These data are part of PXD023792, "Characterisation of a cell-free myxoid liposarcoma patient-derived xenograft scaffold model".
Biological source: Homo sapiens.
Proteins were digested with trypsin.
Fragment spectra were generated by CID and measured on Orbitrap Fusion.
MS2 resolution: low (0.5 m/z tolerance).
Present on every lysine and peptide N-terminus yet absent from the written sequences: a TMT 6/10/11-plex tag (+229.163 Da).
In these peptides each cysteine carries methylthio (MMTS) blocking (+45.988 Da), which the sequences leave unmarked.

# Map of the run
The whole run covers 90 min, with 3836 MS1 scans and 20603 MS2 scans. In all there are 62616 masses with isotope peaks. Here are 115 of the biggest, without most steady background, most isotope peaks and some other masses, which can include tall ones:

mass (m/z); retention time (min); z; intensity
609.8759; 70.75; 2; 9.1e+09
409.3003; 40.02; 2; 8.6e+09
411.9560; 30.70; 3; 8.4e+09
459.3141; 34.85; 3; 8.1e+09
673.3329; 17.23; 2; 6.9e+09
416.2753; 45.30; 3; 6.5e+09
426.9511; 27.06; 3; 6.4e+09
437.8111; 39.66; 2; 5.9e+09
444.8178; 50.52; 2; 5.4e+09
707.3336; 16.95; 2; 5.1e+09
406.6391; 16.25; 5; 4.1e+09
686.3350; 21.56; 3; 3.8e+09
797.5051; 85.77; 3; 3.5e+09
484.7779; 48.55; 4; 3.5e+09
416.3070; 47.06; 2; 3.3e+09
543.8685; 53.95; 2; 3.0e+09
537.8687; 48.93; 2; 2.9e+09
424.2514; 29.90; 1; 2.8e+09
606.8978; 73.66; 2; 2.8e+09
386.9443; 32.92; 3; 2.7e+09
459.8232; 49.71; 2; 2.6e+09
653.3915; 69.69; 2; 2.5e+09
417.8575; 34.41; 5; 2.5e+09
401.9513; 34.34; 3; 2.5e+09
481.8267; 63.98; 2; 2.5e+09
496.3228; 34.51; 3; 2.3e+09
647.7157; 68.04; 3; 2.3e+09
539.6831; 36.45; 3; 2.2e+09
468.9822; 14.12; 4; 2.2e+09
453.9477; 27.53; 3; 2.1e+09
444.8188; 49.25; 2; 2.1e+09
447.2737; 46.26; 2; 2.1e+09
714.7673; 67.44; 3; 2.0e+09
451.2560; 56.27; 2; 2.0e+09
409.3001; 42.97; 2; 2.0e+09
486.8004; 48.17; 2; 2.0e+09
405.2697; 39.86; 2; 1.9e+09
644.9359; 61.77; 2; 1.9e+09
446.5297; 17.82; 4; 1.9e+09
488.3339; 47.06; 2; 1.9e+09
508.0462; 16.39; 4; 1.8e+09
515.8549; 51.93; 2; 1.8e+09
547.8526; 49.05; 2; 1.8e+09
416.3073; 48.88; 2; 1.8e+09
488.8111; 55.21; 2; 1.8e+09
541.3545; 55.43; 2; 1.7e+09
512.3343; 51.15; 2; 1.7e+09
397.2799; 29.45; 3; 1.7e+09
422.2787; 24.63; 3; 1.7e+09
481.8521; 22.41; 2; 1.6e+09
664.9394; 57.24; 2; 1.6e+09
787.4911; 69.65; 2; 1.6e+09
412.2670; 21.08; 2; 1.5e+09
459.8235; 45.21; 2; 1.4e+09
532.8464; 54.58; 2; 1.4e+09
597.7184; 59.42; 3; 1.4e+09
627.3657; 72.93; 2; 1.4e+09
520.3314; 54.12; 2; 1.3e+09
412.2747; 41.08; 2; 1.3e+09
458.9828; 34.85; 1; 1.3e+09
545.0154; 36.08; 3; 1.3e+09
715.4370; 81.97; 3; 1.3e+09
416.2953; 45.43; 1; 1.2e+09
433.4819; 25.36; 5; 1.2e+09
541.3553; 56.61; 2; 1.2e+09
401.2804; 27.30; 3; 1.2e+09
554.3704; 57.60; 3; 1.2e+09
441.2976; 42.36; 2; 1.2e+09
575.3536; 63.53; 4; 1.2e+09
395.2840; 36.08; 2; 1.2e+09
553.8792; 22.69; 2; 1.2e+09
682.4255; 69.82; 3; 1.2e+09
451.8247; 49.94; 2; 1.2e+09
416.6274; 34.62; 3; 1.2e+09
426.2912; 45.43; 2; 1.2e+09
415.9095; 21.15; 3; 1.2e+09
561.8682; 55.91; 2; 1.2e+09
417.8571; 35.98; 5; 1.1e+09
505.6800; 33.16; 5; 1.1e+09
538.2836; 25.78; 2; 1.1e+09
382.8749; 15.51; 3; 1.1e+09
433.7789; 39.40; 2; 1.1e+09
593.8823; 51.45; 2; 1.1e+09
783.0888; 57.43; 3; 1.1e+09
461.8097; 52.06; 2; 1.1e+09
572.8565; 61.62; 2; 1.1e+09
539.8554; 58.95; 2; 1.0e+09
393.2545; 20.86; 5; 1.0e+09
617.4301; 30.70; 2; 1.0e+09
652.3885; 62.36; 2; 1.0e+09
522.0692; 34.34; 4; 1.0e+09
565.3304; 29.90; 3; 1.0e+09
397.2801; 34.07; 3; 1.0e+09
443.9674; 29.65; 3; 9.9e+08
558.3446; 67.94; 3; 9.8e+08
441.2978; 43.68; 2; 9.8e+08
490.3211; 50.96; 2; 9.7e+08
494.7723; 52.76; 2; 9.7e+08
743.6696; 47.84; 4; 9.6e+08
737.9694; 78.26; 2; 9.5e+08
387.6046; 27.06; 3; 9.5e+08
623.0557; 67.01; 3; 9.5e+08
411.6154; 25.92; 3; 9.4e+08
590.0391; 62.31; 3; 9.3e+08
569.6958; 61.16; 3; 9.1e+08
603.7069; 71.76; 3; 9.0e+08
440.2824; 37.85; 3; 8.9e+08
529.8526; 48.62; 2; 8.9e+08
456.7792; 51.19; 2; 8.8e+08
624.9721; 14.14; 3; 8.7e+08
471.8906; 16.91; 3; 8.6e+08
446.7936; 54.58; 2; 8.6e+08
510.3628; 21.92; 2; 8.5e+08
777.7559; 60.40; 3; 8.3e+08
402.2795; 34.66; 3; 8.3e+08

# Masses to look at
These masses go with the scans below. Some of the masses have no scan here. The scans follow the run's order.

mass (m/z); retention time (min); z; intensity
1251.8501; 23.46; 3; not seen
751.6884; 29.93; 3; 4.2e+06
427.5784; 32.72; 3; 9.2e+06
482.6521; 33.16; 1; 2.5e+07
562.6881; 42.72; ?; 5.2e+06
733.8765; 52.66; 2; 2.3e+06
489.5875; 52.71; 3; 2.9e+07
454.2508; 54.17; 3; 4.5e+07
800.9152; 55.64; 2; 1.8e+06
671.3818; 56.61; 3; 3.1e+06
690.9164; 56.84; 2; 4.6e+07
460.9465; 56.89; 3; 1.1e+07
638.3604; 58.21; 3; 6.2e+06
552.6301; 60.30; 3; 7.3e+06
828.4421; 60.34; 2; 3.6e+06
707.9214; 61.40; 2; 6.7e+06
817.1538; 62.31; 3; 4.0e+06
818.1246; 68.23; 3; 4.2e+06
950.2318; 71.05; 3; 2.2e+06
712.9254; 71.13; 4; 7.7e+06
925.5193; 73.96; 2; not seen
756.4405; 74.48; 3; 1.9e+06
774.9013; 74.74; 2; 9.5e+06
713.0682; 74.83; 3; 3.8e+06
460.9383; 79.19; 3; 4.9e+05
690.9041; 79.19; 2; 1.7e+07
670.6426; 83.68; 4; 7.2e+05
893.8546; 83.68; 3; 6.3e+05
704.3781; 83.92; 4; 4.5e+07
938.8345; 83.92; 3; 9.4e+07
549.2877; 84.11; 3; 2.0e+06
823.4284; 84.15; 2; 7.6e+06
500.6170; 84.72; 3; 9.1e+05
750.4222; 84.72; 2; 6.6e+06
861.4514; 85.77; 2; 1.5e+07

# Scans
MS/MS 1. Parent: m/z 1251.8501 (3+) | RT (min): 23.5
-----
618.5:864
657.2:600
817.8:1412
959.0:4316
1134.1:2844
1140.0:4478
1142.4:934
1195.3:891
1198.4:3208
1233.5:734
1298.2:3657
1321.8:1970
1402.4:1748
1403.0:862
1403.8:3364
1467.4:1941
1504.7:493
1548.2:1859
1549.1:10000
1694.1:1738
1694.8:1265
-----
Top candidate: none found

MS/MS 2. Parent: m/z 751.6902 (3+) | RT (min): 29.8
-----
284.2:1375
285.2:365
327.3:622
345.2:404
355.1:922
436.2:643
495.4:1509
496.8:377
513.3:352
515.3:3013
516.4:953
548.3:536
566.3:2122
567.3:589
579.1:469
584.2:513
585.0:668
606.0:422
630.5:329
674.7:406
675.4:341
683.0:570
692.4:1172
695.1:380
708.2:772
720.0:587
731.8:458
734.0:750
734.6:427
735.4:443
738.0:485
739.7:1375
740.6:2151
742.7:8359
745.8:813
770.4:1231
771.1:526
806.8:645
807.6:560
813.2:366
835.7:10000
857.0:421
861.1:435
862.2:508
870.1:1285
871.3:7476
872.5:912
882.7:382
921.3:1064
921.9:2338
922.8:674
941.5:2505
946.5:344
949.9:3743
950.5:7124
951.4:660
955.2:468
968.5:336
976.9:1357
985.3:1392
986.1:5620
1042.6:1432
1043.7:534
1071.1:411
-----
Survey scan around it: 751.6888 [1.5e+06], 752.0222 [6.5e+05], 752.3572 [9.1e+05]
Top candidate: DPAACRPGRCVNLPGSYR
Confidence: 0.90
Alternative assignments: none close
Fragment matches: b1 345.2; b3-H2O 495.4; b3 513.3; b4-H2O 566.3; b4-H2O isotope 567.3; b4 584.2; y10²⁺ 606.0; y12²⁺ 683.0; y6 692.4; p-H2O³⁺ 745.8; y14²⁺ 835.7; y15²⁺ 871.3; b7-H2O 968.5

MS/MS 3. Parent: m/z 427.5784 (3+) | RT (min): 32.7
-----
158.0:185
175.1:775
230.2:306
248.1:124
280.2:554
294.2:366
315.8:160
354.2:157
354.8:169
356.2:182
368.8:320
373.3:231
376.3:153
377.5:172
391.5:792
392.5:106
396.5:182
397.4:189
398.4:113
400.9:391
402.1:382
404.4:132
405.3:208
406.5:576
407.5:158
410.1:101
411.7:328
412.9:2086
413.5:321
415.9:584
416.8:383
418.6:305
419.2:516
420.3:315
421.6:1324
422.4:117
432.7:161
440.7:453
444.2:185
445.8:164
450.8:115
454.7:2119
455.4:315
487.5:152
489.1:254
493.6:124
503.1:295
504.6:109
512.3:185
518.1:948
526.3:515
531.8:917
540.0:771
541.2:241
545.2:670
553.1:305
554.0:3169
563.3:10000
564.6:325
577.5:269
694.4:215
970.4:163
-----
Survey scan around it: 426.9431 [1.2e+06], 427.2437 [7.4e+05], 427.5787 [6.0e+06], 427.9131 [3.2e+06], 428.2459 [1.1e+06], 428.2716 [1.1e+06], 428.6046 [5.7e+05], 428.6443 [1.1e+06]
Top candidate: KCTAPTR
Confidence: 0.99
Alternative assignments: none close
Fragment matches: y1 175.1; b1²⁺ 294.2; b2²⁺ 368.8; y3 373.3; b3²⁺ 419.2; p-H2O³⁺ 421.6; b4²⁺ 454.7; b6²⁺ 554.0; y6 694.4

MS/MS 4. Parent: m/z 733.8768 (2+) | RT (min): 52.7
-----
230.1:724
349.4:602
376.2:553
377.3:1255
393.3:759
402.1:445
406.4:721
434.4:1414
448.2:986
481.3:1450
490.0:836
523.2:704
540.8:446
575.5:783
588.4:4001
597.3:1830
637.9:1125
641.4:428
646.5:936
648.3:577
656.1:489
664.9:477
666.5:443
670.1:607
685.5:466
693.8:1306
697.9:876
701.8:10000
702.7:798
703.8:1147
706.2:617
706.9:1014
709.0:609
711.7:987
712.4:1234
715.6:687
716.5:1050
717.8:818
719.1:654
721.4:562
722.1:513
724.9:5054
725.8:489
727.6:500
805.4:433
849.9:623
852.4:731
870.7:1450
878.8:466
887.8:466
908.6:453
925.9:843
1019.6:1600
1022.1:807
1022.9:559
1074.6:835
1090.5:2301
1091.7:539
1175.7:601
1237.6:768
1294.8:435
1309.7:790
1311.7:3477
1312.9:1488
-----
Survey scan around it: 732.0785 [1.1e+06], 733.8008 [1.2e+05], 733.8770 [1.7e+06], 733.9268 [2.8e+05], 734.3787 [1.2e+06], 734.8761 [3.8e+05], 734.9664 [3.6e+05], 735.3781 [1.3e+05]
Top candidate: FACHSASLTVR
Confidence: 0.99
Alternative assignments: none close
Fragment matches: a1 349.4; b1 377.3; b2 448.2; y5 575.5; b9-H2O²⁺ 588.4; b3 597.3; y6 646.5; y7-H2O 715.6; y7-NH3 or b4-H2O 716.5; p-H2O²⁺ 724.9; y8-H2O 852.4; y8 870.7; y9 1019.6; b8-H2O 1074.6; y10 1090.5; b9-H2O 1175.7

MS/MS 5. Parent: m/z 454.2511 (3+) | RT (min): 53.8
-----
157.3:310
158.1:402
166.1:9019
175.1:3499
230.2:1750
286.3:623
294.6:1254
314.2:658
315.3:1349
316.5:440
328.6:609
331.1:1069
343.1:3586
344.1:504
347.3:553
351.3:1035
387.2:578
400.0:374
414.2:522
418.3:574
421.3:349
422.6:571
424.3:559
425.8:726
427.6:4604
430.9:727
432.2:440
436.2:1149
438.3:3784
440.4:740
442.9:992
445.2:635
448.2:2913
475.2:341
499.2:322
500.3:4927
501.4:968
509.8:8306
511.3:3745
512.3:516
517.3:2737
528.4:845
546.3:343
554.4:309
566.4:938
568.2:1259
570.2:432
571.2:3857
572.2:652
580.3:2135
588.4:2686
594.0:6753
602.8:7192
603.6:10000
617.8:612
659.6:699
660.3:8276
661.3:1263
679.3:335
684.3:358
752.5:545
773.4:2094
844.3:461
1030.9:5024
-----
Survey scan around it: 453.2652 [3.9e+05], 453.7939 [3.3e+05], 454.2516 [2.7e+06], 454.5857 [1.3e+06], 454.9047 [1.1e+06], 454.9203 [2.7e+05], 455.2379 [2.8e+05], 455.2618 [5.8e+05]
Top candidate: IPACIAGERR
Confidence: 0.99
Alternative assignments: none close
Fragment matches: y1-NH3 158.1; y2²⁺ 166.1; y1 175.1; y5²⁺ 294.6; y2-NH3 314.2; a1 315.3; y2 331.1; b1 343.1; y6²⁺ 351.3; b5²⁺ 387.2; y7²⁺ 425.8; b2 440.4; p-H2O³⁺ 448.2; y4-H2O 499.2; y4-NH3 500.3; y4-NH3 isotope 501.4; y9²⁺ 509.8; b3 511.3; b3 isotope 512.3; y4 517.3; y5 588.4; b9²⁺ 594.0; b4 660.3; b4 isotope 661.3; b5 773.4

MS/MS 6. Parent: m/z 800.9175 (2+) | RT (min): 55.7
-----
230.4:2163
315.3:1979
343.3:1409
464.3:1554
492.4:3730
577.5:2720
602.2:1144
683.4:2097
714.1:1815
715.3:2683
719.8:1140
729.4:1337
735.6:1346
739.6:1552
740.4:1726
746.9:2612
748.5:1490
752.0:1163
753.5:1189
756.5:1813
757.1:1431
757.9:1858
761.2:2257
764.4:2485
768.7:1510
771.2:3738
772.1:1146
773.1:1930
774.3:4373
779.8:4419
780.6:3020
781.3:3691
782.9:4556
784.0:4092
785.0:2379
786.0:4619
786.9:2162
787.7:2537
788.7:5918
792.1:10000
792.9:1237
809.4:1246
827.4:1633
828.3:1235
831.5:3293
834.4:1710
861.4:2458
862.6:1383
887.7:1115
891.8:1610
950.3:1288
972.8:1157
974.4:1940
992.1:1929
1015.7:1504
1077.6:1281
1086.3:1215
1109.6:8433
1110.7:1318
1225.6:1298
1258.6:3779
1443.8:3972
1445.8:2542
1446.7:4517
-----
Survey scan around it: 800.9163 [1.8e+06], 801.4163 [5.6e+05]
Top candidate: LCPANSYSNK
Confidence: 0.98
Alternative assignments: none close
Fragment matches: a1 315.3; b1 343.3; a2 464.3; b2 492.4; y4 740.4; b5 774.3; p-H2O²⁺ 792.1; y5 827.4; b6 861.4; b6 isotope 862.6; y8 1109.6; y8 isotope 1110.7; b9 1225.6; y9 1258.6

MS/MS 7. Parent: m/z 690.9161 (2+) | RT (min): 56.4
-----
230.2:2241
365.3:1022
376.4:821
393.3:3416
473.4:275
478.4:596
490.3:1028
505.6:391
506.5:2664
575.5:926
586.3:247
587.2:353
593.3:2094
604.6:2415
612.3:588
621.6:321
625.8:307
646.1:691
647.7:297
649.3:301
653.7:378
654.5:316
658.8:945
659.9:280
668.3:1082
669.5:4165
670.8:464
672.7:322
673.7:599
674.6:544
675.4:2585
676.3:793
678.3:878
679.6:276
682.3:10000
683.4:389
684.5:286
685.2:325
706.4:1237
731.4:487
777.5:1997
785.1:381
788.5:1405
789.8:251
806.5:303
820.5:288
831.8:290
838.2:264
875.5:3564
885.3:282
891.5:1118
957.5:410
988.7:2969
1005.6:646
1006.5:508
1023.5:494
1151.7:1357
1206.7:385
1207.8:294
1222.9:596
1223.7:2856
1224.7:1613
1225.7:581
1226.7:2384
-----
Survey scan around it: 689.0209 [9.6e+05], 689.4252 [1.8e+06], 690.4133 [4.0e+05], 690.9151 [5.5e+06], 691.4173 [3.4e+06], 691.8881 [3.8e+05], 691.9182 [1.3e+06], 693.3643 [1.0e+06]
Top candidate: YLSLANNK
Confidence: 0.99
Alternative assignments: none close
Fragment matches: a1 365.3; y1 376.4; b1 393.3; a2 478.4; y2 490.3; b2 506.5; b3-H2O 575.5; y3-H2O 586.3; b3 593.3; y4 675.4; y4 isotope 676.3; p-H2O²⁺ 682.3; b4 706.4; b5 777.5; y5 788.5; y6 875.5; b6 891.5; y7 988.7; b7 1005.6; b7 isotope 1006.5

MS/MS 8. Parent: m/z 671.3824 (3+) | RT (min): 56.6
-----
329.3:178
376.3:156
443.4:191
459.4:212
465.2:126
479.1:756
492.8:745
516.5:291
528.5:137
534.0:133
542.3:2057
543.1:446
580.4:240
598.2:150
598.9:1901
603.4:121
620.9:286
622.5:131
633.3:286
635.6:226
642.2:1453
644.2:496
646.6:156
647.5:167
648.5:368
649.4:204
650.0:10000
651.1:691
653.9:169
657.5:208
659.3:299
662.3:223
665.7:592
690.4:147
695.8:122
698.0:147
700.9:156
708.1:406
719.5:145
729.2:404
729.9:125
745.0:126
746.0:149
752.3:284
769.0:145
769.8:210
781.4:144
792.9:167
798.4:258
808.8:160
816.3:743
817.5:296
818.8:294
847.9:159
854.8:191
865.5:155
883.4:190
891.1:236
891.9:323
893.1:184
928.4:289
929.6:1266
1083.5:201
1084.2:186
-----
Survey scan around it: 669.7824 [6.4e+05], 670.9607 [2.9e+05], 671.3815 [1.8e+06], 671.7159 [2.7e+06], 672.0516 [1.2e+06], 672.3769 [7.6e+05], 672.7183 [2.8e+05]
Top candidate: KPNSVVISCGM[Oxidation]K
Confidence: 0.99
Alternative assignments: none close
Fragment matches: b5²⁺ 492.8; b6²⁺ 542.3; y3 580.4; b7²⁺ or y9-H2O²⁺ 598.9; b8²⁺ 642.2; y4 729.2; y5 816.3; y5 isotope 817.5; b11²⁺ 818.8; y6 929.6; b6 1083.5

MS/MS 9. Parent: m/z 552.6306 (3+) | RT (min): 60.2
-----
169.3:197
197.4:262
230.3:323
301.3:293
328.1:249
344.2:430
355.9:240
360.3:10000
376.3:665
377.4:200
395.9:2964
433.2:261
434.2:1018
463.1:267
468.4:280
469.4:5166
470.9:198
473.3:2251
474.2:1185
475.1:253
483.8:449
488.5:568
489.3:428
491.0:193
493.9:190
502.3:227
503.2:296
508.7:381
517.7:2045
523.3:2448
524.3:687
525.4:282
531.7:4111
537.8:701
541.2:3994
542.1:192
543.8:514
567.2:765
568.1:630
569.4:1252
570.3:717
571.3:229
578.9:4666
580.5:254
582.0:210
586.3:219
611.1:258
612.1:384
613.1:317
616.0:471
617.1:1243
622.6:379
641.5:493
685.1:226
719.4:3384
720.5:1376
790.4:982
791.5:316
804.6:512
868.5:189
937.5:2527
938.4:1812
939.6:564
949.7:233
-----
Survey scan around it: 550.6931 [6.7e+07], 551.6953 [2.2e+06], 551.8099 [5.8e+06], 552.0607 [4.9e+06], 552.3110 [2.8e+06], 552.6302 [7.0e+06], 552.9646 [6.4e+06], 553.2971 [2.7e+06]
Top candidate: VVAACAM[Oxidation]PVM[Oxidation]K
Confidence: 0.99
Alternative assignments: none close
Fragment matches: a1 301.3; b5²⁺ 360.3; y1 376.3; y1 isotope 377.4; b6²⁺ 395.9; y5²⁺ 434.2; y6²⁺ or b7²⁺ 469.4; b8²⁺ 517.7; y2 523.3; y2 isotope 524.3; y7²⁺ 543.8; y8²⁺ 578.9; y4 719.4; y4 isotope 720.5; b6 790.4; b6 isotope 791.5; y6 or b7 937.5

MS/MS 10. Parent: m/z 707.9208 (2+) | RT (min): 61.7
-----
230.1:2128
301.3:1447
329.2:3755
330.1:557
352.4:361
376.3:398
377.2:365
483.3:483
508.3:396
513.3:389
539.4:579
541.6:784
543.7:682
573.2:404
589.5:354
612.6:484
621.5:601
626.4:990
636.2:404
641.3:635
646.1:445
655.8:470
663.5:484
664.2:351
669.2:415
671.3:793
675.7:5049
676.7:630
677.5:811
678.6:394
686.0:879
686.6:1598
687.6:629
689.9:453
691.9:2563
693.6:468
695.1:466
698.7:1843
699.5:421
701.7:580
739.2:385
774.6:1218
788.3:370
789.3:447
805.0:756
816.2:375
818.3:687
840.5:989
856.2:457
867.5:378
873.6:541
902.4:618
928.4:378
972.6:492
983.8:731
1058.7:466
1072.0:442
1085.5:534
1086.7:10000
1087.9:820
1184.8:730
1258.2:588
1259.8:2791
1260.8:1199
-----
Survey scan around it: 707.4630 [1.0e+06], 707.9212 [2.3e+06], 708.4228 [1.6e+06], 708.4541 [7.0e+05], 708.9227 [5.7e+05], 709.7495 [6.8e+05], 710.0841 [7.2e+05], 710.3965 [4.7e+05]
Top candidate: VPSYLSYK
Confidence: 0.99
Alternative assignments: none close
Fragment matches: a1 301.3; b1 329.2; y1 376.3; b3 513.3; y2 539.4; y3 626.4; p-H2O²⁺ 698.7; y6-NH3 972.6; y7 1086.7; y7 isotope 1087.9

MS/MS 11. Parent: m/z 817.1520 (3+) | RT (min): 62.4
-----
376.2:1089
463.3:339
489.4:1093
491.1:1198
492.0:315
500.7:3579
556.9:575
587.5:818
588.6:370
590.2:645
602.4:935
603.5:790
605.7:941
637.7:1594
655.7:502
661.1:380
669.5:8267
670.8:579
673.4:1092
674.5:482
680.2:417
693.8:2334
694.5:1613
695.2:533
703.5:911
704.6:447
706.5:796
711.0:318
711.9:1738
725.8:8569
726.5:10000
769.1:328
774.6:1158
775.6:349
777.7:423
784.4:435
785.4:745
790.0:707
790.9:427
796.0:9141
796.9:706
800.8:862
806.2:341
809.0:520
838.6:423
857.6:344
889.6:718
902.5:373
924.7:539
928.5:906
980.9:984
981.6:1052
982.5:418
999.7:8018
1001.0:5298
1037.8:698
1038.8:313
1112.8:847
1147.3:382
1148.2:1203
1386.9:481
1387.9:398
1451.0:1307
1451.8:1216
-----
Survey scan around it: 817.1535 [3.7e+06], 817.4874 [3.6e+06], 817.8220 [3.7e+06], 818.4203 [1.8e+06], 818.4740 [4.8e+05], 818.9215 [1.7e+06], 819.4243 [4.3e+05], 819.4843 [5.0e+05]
Top candidate: KPM[Oxidation]TNYQIPQTALLK
Confidence: 0.99
Alternative assignments: none close
Fragment matches: y1 376.2; y2 489.4; y7²⁺ 500.7; y8²⁺ 556.9; b1 587.5; b1 isotope 588.6; y3 602.4; b6²⁺ 605.7; b7²⁺ 669.5; y4 673.4; y4 isotope 674.5; y10-H2O²⁺ or y10-NH3²⁺ 693.8; b8²⁺ 725.8; y5 or b9²⁺ 774.6; b10²⁺ 838.6; y6 902.5; b12²⁺ 924.7; b13²⁺ 980.9; y7 999.7; b14²⁺ 1037.8; y8 1112.8; b8 1451.0; b8 isotope 1451.8

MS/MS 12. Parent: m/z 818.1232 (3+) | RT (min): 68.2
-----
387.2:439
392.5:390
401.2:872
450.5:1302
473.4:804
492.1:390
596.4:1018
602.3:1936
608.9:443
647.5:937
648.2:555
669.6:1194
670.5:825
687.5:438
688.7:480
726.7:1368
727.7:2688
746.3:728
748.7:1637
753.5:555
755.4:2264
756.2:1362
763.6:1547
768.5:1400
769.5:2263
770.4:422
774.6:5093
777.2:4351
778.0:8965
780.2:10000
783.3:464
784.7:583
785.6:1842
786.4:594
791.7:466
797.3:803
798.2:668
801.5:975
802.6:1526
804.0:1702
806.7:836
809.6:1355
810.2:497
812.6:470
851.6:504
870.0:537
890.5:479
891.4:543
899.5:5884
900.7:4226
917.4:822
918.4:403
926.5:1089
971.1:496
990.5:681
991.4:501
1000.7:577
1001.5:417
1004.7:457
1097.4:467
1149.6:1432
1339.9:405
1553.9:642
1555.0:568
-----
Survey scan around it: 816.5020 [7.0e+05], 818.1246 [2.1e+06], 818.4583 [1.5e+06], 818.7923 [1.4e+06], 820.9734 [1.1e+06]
Top candidate: KTLPSGCFNTPSIEKP
Confidence: 0.99
Alternative assignments: none close
Fragment matches: b3²⁺ 401.2; y2 473.4; b7²⁺ 596.4; y3 602.3; b9²⁺ 726.7; b10-H2O²⁺ 768.5; b10²⁺ 777.2; y12²⁺ 778.0; b15³⁺ 780.2; b3 801.5; y5 802.6; y6 899.5; y6 isotope 900.7; b13-H2O²⁺ or b13-NH3²⁺ 917.4; b13²⁺ 926.5; b14²⁺ 990.5; y7 1000.7; y7 isotope 1001.5; b10 1553.9; b10 isotope 1555.0

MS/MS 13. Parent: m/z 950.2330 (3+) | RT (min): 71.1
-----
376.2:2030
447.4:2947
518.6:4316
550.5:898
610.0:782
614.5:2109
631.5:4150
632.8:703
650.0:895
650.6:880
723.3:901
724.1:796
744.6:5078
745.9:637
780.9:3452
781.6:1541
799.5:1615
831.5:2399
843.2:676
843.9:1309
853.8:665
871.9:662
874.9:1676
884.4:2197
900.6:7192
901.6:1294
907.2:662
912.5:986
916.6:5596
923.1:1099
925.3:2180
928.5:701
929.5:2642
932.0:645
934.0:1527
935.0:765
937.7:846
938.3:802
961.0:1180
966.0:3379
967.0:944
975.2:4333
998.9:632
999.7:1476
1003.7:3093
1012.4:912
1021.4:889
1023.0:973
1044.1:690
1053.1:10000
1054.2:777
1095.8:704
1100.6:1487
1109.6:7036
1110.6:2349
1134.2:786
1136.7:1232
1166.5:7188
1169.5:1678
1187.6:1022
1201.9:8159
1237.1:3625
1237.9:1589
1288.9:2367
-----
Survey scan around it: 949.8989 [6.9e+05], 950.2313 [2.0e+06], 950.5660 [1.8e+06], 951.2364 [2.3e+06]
Top candidate: KAVQLTQAM[Oxidation]DTSTVGVLLAAK
Confidence: 0.99
Alternative assignments: none close
Fragment matches: y2 447.4; y3 518.6; b6²⁺ 550.5; y4-NH3 or b7²⁺ 614.5; y4 631.5; b8²⁺ 650.0; y5 744.6; b10²⁺ 780.9; b11²⁺ 831.5; y7 900.6; y7 isotope 901.6; b13-H2O²⁺ 916.6; b14²⁺ 975.2; b5 998.9; y8 999.7; b15²⁺ 1003.7; b16-H2O²⁺ 1044.1; b16²⁺ 1053.1; b17²⁺ 1109.6; b18²⁺ 1166.5; b19²⁺ 1201.9; b20²⁺ 1237.1; y11 1288.9

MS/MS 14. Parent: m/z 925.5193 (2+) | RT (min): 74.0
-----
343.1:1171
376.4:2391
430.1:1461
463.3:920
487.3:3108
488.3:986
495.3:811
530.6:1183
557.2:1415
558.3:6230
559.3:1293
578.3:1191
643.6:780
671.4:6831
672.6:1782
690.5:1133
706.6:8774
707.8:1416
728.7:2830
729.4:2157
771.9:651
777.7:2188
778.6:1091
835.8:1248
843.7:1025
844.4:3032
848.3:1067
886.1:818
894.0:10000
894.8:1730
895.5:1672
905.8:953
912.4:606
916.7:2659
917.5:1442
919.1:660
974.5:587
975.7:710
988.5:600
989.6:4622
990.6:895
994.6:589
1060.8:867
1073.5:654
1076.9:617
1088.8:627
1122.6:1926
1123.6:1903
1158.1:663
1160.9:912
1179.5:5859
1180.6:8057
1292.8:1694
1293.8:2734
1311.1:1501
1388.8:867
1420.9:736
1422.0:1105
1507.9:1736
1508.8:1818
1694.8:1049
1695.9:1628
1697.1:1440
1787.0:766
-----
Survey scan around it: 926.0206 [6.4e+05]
Top candidate: ISGAIGPCVSLNSK
Confidence: 0.99
Alternative assignments: none close
Fragment matches: b1 343.1; y1 376.4; b2 430.1; y2 463.3; b3 487.3; b3 isotope 488.3; b4 558.3; b4 isotope 559.3; a5 643.6; b5 671.4; y4 690.5; b6 728.7; y5 777.7; y5 isotope 778.6; p-H2O²⁺ 916.7; b8 974.5; b9 1073.5; y8 1122.6; y9 1179.5; y10 1292.8; y12 1420.9; y13 1507.9; y13 isotope 1508.8

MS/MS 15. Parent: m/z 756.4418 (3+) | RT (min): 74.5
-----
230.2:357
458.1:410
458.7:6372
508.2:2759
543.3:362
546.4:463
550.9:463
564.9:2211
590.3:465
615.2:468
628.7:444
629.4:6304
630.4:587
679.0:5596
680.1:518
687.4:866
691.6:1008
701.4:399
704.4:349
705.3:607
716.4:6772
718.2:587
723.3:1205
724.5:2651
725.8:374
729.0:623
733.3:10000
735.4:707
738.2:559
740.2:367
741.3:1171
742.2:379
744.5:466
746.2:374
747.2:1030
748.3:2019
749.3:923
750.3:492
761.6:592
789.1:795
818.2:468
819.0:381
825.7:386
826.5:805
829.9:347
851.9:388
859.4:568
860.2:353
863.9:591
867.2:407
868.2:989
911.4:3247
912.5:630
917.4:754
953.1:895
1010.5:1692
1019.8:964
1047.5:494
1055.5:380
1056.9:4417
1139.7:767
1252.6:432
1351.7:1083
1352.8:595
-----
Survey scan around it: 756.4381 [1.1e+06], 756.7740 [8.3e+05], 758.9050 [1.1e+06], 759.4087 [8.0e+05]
Top candidate: TIKDVLEVYGTGVASTR
Confidence: 0.99
Alternative assignments: none close
Fragment matches: b4²⁺ 458.7; b5²⁺ 508.2; b6²⁺ 564.9; y6 590.3; b7²⁺ 629.4; b8²⁺ 679.0; y7 691.6; y8 748.3; y8 isotope 749.3; b10²⁺ 789.1; b12²⁺ 868.2; y9 911.4; b13²⁺ 917.4; b14²⁺ 953.1; y10 1010.5; y11 1139.7; y12 1252.6; y13 1351.7; y13 isotope 1352.8

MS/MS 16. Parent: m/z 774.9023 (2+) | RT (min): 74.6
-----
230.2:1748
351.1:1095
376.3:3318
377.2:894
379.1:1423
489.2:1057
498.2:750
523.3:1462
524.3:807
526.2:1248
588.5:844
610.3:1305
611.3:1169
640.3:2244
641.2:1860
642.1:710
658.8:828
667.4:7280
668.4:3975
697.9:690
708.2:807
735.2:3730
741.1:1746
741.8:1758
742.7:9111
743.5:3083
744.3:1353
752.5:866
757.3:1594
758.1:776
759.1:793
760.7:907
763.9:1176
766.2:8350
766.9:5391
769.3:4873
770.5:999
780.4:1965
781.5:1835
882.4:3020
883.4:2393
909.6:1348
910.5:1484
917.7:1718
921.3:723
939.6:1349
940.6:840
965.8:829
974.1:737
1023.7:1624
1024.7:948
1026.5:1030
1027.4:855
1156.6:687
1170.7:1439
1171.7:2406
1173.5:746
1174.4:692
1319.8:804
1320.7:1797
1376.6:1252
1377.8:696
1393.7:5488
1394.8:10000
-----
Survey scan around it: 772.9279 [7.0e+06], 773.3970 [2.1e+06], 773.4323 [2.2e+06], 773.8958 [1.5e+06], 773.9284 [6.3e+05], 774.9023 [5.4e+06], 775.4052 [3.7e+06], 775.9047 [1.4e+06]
Top candidate: CFNEIGSFK
Confidence: 0.99
Alternative assignments: none close
Fragment matches: a1 351.1; y1 376.3; y1 isotope 377.2; b1 379.1; a2 498.2; y2 523.3; b2 526.2; y3 610.3; b3 640.3; y4 667.4; y4 isotope 668.4; p-H2O²⁺ 766.2; b4 769.3; b4 isotope 770.5; y5 780.4; b5 882.4; y6 909.6; b6-H2O 921.3; b6 939.6; b6 isotope 940.6; y7 1023.7; y7 isotope 1024.7; b7 1026.5; b7 isotope 1027.4; b8-NH3 1156.6; y8 1170.7; b8 1173.5; b8 isotope 1174.4

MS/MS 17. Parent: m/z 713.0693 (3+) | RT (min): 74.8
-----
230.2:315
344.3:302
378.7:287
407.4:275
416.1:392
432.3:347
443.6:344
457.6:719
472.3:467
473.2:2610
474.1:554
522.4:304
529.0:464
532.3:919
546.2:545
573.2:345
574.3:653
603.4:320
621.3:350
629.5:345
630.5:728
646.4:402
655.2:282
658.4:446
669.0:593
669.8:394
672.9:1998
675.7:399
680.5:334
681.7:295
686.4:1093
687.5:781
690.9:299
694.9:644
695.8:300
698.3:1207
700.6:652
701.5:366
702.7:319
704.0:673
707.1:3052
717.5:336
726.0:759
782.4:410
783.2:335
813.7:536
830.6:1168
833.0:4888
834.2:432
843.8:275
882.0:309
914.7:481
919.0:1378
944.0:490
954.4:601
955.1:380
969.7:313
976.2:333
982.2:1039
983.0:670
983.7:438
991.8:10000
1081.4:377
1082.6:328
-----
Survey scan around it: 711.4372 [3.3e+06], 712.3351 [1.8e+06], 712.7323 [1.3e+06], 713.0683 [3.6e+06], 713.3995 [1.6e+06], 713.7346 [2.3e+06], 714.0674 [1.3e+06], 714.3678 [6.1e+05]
Top candidate: AGDTLSGTCLLIANKR
Confidence: 0.99
Alternative assignments: none close
Fragment matches: b3 473.2; b3 isotope 474.1; y2 532.3; b4 574.3; y8²⁺ 603.4; y3 646.4; p-H2O³⁺ 707.1; y11²⁺ 726.0; y12²⁺ 782.4; y5 830.6; y13²⁺ 833.0; y15²⁺ 919.0; b15²⁺ 982.2; b9 1081.4

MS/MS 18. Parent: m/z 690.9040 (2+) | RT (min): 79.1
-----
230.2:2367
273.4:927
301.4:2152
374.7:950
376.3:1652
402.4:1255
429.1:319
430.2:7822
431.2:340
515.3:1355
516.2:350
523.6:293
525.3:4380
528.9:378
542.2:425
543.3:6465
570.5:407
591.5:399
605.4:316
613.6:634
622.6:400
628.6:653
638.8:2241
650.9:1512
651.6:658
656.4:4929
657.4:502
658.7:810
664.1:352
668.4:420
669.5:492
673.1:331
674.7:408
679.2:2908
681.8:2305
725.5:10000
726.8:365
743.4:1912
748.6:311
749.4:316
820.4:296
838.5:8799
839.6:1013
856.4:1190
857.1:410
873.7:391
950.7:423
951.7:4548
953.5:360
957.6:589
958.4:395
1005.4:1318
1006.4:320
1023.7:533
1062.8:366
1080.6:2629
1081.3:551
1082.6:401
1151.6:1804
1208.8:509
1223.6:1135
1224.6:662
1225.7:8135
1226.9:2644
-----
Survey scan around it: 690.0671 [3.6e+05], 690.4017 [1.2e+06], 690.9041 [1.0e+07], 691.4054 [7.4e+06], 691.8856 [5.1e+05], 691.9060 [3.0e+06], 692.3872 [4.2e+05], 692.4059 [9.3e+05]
Top candidate: AEIISLCK
Confidence: 0.99
Alternative assignments: none close
Fragment matches: a1 273.4; b1 301.4; y1 376.3; a2 402.4; b2 430.2; b2 isotope 431.2; a3 515.3; y2 525.3; b3 543.3; b4 656.4; b4 isotope 657.4; p-H2O²⁺ 681.8; y4 725.5; b5 743.4; y5-H2O 820.4; y5 838.5; y5 isotope 839.6; b6 856.4; y6 951.7; b7 1005.4; b7 isotope 1006.4; y7 1080.6

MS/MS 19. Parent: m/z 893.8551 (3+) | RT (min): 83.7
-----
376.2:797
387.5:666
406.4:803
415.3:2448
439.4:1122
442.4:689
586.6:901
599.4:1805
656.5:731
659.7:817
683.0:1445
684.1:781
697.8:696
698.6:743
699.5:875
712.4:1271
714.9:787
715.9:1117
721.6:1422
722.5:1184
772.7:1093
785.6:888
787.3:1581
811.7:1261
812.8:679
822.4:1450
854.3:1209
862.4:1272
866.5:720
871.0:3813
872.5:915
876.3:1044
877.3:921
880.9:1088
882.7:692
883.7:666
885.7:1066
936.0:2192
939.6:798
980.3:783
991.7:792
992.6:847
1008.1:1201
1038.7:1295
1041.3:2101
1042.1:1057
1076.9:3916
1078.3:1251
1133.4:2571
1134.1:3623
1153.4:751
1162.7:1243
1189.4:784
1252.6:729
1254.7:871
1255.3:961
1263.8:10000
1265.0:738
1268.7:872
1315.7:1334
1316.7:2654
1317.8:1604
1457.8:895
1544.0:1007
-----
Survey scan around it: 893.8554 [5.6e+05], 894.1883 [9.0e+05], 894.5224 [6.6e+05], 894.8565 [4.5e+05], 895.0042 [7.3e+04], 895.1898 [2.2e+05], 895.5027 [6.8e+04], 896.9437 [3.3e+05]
Top candidate: GQPSVLQVVNLPIVERPVCK
Confidence: 0.99
Alternative assignments: none close
Fragment matches: y1 376.2; a2 387.5; b2 415.3; y5²⁺ 439.4; b4 599.4; b11²⁺ 683.0; b5 698.6; y10²⁺ 714.9; y4 721.6; b6 811.7; b6 isotope 812.8; y13²⁺ 871.0; b7 939.6; b16²⁺ 980.3; y15²⁺ 991.7; b8 1038.7; y16²⁺ 1041.3; b18²⁺ 1078.3; y18²⁺ 1133.4; y9 1315.7

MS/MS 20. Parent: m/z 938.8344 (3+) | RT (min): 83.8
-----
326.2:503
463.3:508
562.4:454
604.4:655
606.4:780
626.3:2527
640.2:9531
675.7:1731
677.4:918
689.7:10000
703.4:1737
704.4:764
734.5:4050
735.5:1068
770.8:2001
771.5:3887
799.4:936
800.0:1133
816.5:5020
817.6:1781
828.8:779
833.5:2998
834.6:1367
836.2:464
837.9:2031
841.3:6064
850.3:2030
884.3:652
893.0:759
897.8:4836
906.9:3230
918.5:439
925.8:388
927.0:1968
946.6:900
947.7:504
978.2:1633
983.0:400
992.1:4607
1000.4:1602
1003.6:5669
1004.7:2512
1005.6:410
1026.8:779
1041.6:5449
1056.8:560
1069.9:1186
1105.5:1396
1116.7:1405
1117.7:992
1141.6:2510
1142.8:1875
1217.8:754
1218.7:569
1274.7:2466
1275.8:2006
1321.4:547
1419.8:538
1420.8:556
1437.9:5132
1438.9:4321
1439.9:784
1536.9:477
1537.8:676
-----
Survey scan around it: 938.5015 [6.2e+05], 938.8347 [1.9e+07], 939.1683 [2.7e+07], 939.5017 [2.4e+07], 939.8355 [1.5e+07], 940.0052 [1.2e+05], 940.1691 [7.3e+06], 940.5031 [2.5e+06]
Top candidate: GCPAVLPIDHVYGTLGIVGATTTQR
Confidence: 0.99
Alternative assignments: none close
Fragment matches: b4 604.4; y5 606.4; b10²⁺ 640.2; y6 677.4; b11²⁺ 689.7; b5 703.4; b5 isotope 704.4; y7 734.5; y7 isotope 735.5; b12²⁺ 770.8; b13²⁺ 799.4; b6 816.5; b6 isotope 817.6; y8 833.5; y8 isotope 834.6; b14²⁺ 850.3; b15²⁺ 906.9; y9 946.6; y9 isotope 947.7; y19²⁺ 1000.4; y10 1003.6; y10 isotope 1004.7; b8 1026.8; y20²⁺ 1056.8; b19²⁺ 1069.9; b20²⁺ 1105.5; y11 1116.7; y11 isotope 1117.7; b9 or y22²⁺ 1141.6; y12 1217.8; y12 isotope 1218.7; y13 1274.7; y13 isotope 1275.8; y14-H2O 1419.8; y14-NH3 1420.8; y14 1437.9; y14 isotope 1438.9; y15 1536.9

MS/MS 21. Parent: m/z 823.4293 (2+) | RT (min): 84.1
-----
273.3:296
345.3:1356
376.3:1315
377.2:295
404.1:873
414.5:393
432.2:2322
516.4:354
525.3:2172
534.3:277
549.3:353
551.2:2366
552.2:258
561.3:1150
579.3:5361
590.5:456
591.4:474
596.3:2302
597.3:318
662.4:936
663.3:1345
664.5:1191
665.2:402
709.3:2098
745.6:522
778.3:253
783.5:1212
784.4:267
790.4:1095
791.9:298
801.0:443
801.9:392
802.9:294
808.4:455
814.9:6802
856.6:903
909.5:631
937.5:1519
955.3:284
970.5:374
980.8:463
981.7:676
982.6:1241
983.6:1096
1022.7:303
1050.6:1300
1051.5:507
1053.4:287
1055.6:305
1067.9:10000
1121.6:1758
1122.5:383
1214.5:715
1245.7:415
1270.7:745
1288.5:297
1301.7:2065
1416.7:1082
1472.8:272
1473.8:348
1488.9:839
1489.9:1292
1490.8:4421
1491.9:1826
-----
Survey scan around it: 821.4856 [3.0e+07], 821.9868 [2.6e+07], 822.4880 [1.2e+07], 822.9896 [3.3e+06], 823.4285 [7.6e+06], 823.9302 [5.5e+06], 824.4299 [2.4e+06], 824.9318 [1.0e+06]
Top candidate: DSFPNFLACK
Confidence: 0.99
Alternative assignments: none close
Fragment matches: b1 345.3; y1 376.3; y1 isotope 377.2; a2 404.1; b2 432.2; y2 525.3; y7²⁺ 534.3; a3 551.2; b3-H2O 561.3; b3 579.3; y3 596.3; y3 isotope 597.3; y4 709.3; b5 790.4; p-H2O²⁺ 814.9; y5 856.6; a6 909.5; b6 937.5; y6 970.5; b7 1050.6; b7 isotope 1051.5; b8 1121.6; b8 isotope 1122.5; y8 1214.5; b9 1270.7; y9 1301.7

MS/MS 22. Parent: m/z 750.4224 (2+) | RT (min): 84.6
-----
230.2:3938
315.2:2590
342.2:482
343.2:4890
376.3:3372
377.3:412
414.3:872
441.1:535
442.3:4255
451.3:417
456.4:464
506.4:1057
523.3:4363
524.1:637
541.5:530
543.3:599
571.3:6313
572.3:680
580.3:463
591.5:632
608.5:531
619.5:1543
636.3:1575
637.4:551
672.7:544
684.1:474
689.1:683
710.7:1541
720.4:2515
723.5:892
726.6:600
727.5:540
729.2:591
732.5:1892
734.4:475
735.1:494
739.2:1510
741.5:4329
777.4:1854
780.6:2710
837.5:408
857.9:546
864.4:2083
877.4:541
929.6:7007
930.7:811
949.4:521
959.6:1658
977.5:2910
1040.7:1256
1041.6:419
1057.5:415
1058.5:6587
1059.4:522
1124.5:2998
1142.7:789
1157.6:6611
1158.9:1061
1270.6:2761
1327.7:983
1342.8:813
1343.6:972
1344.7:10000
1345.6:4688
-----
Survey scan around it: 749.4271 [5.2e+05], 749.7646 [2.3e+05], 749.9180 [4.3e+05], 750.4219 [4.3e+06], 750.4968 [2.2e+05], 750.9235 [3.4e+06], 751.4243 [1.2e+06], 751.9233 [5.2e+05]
Top candidate: LVECGSLFK
Confidence: 0.99
Alternative assignments: none close
Fragment matches: a1 315.2; b1 343.2; y1 376.3; y1 isotope 377.3; a2 414.3; b2 442.3; y2-NH3 506.4; y2 523.3; y2 isotope 524.1; a3 543.3; b3 571.3; b3 isotope 572.3; y3 636.3; y3 isotope 637.4; b4 720.4; y4 723.5; p-H2O²⁺ 741.5; b5 777.4; y5 780.6; b6 864.4; y6 929.6; y6 isotope 930.7; a7 949.4; b7-H2O 959.6; b7 977.5; y7 1058.5; y7 isotope 1059.4; b8 1124.5; y8 1157.6

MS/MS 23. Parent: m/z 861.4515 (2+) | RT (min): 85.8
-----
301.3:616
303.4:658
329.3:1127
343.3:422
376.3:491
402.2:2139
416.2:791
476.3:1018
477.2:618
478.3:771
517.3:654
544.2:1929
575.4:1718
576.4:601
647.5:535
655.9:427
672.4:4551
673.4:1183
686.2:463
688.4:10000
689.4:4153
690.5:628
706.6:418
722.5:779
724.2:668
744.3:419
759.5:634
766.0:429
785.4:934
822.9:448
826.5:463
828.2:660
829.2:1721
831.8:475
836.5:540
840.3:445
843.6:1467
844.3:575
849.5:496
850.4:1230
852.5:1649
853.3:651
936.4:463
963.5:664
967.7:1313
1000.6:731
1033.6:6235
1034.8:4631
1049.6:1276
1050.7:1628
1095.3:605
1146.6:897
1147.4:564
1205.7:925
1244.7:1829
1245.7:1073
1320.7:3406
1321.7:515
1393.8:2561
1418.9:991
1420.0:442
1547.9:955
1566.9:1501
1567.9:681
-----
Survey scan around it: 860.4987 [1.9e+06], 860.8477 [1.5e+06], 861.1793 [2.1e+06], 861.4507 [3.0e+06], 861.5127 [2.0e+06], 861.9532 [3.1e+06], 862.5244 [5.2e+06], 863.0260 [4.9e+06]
Top candidate: VCPFAGILEN[Deamidated]GAVR
Confidence: 0.99
Alternative assignments: none close
Fragment matches: a1 301.3; b1 329.3; y4 402.2; b2 478.3; y5 517.3; b3 575.4; b3 isotope 576.4; y13-H2O²⁺ 688.4; b4 722.5; y7 759.5; b6 850.4; p-H2O²⁺ 852.5; b7 963.5; y10 1000.6; b9 1205.7; y12 1244.7; y12 isotope 1245.7; b10 1320.7; b10 isotope 1321.7; y13 1393.8; b13 1547.9

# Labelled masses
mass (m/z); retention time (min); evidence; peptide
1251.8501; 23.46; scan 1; unassigned
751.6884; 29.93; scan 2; DPAACRPGRCVNLPGSYR
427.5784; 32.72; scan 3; KCTAPTR
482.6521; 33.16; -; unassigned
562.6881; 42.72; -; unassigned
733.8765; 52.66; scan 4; FACHSASLTVR
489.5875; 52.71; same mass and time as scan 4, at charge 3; FACHSASLTVR
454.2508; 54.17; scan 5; IPACIAGERR
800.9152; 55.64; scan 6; LCPANSYSNK
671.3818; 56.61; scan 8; KPNSVVISCGM[Oxidation]K
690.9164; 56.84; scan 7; YLSLANNK
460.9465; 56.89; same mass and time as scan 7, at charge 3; YLSLANNK
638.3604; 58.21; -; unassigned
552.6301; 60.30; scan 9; VVAACAM[Oxidation]PVM[Oxidation]K
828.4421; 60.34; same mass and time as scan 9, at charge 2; VVAACAM[Oxidation]PVM[Oxidation]K
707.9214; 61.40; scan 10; VPSYLSYK
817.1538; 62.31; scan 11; KPM[Oxidation]TNYQIPQTALLK
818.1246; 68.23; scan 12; KTLPSGCFNTPSIEKP
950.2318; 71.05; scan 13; KAVQLTQAM[Oxidation]DTSTVGVLLAAK
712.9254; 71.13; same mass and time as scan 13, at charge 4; KAVQLTQAM[Oxidation]DTSTVGVLLAAK
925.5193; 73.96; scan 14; ISGAIGPCVSLNSK
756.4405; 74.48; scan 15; TIKDVLEVYGTGVASTR
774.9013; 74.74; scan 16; CFNEIGSFK
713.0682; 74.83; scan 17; AGDTLSGTCLLIANKR
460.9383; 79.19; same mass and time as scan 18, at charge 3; AEIISLCK
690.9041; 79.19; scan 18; AEIISLCK
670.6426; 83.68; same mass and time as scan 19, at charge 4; GQPSVLQVVNLPIVERPVCK
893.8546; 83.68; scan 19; GQPSVLQVVNLPIVERPVCK
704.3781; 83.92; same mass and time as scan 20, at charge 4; GCPAVLPIDHVYGTLGIVGATTTQR
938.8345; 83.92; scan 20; GCPAVLPIDHVYGTLGIVGATTTQR
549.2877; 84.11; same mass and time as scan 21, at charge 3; DSFPNFLACK
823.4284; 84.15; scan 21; DSFPNFLACK
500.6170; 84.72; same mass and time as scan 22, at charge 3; LVECGSLFK
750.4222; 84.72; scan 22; LVECGSLFK
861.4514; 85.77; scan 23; VCPFAGILEN[Deamidated]GAVR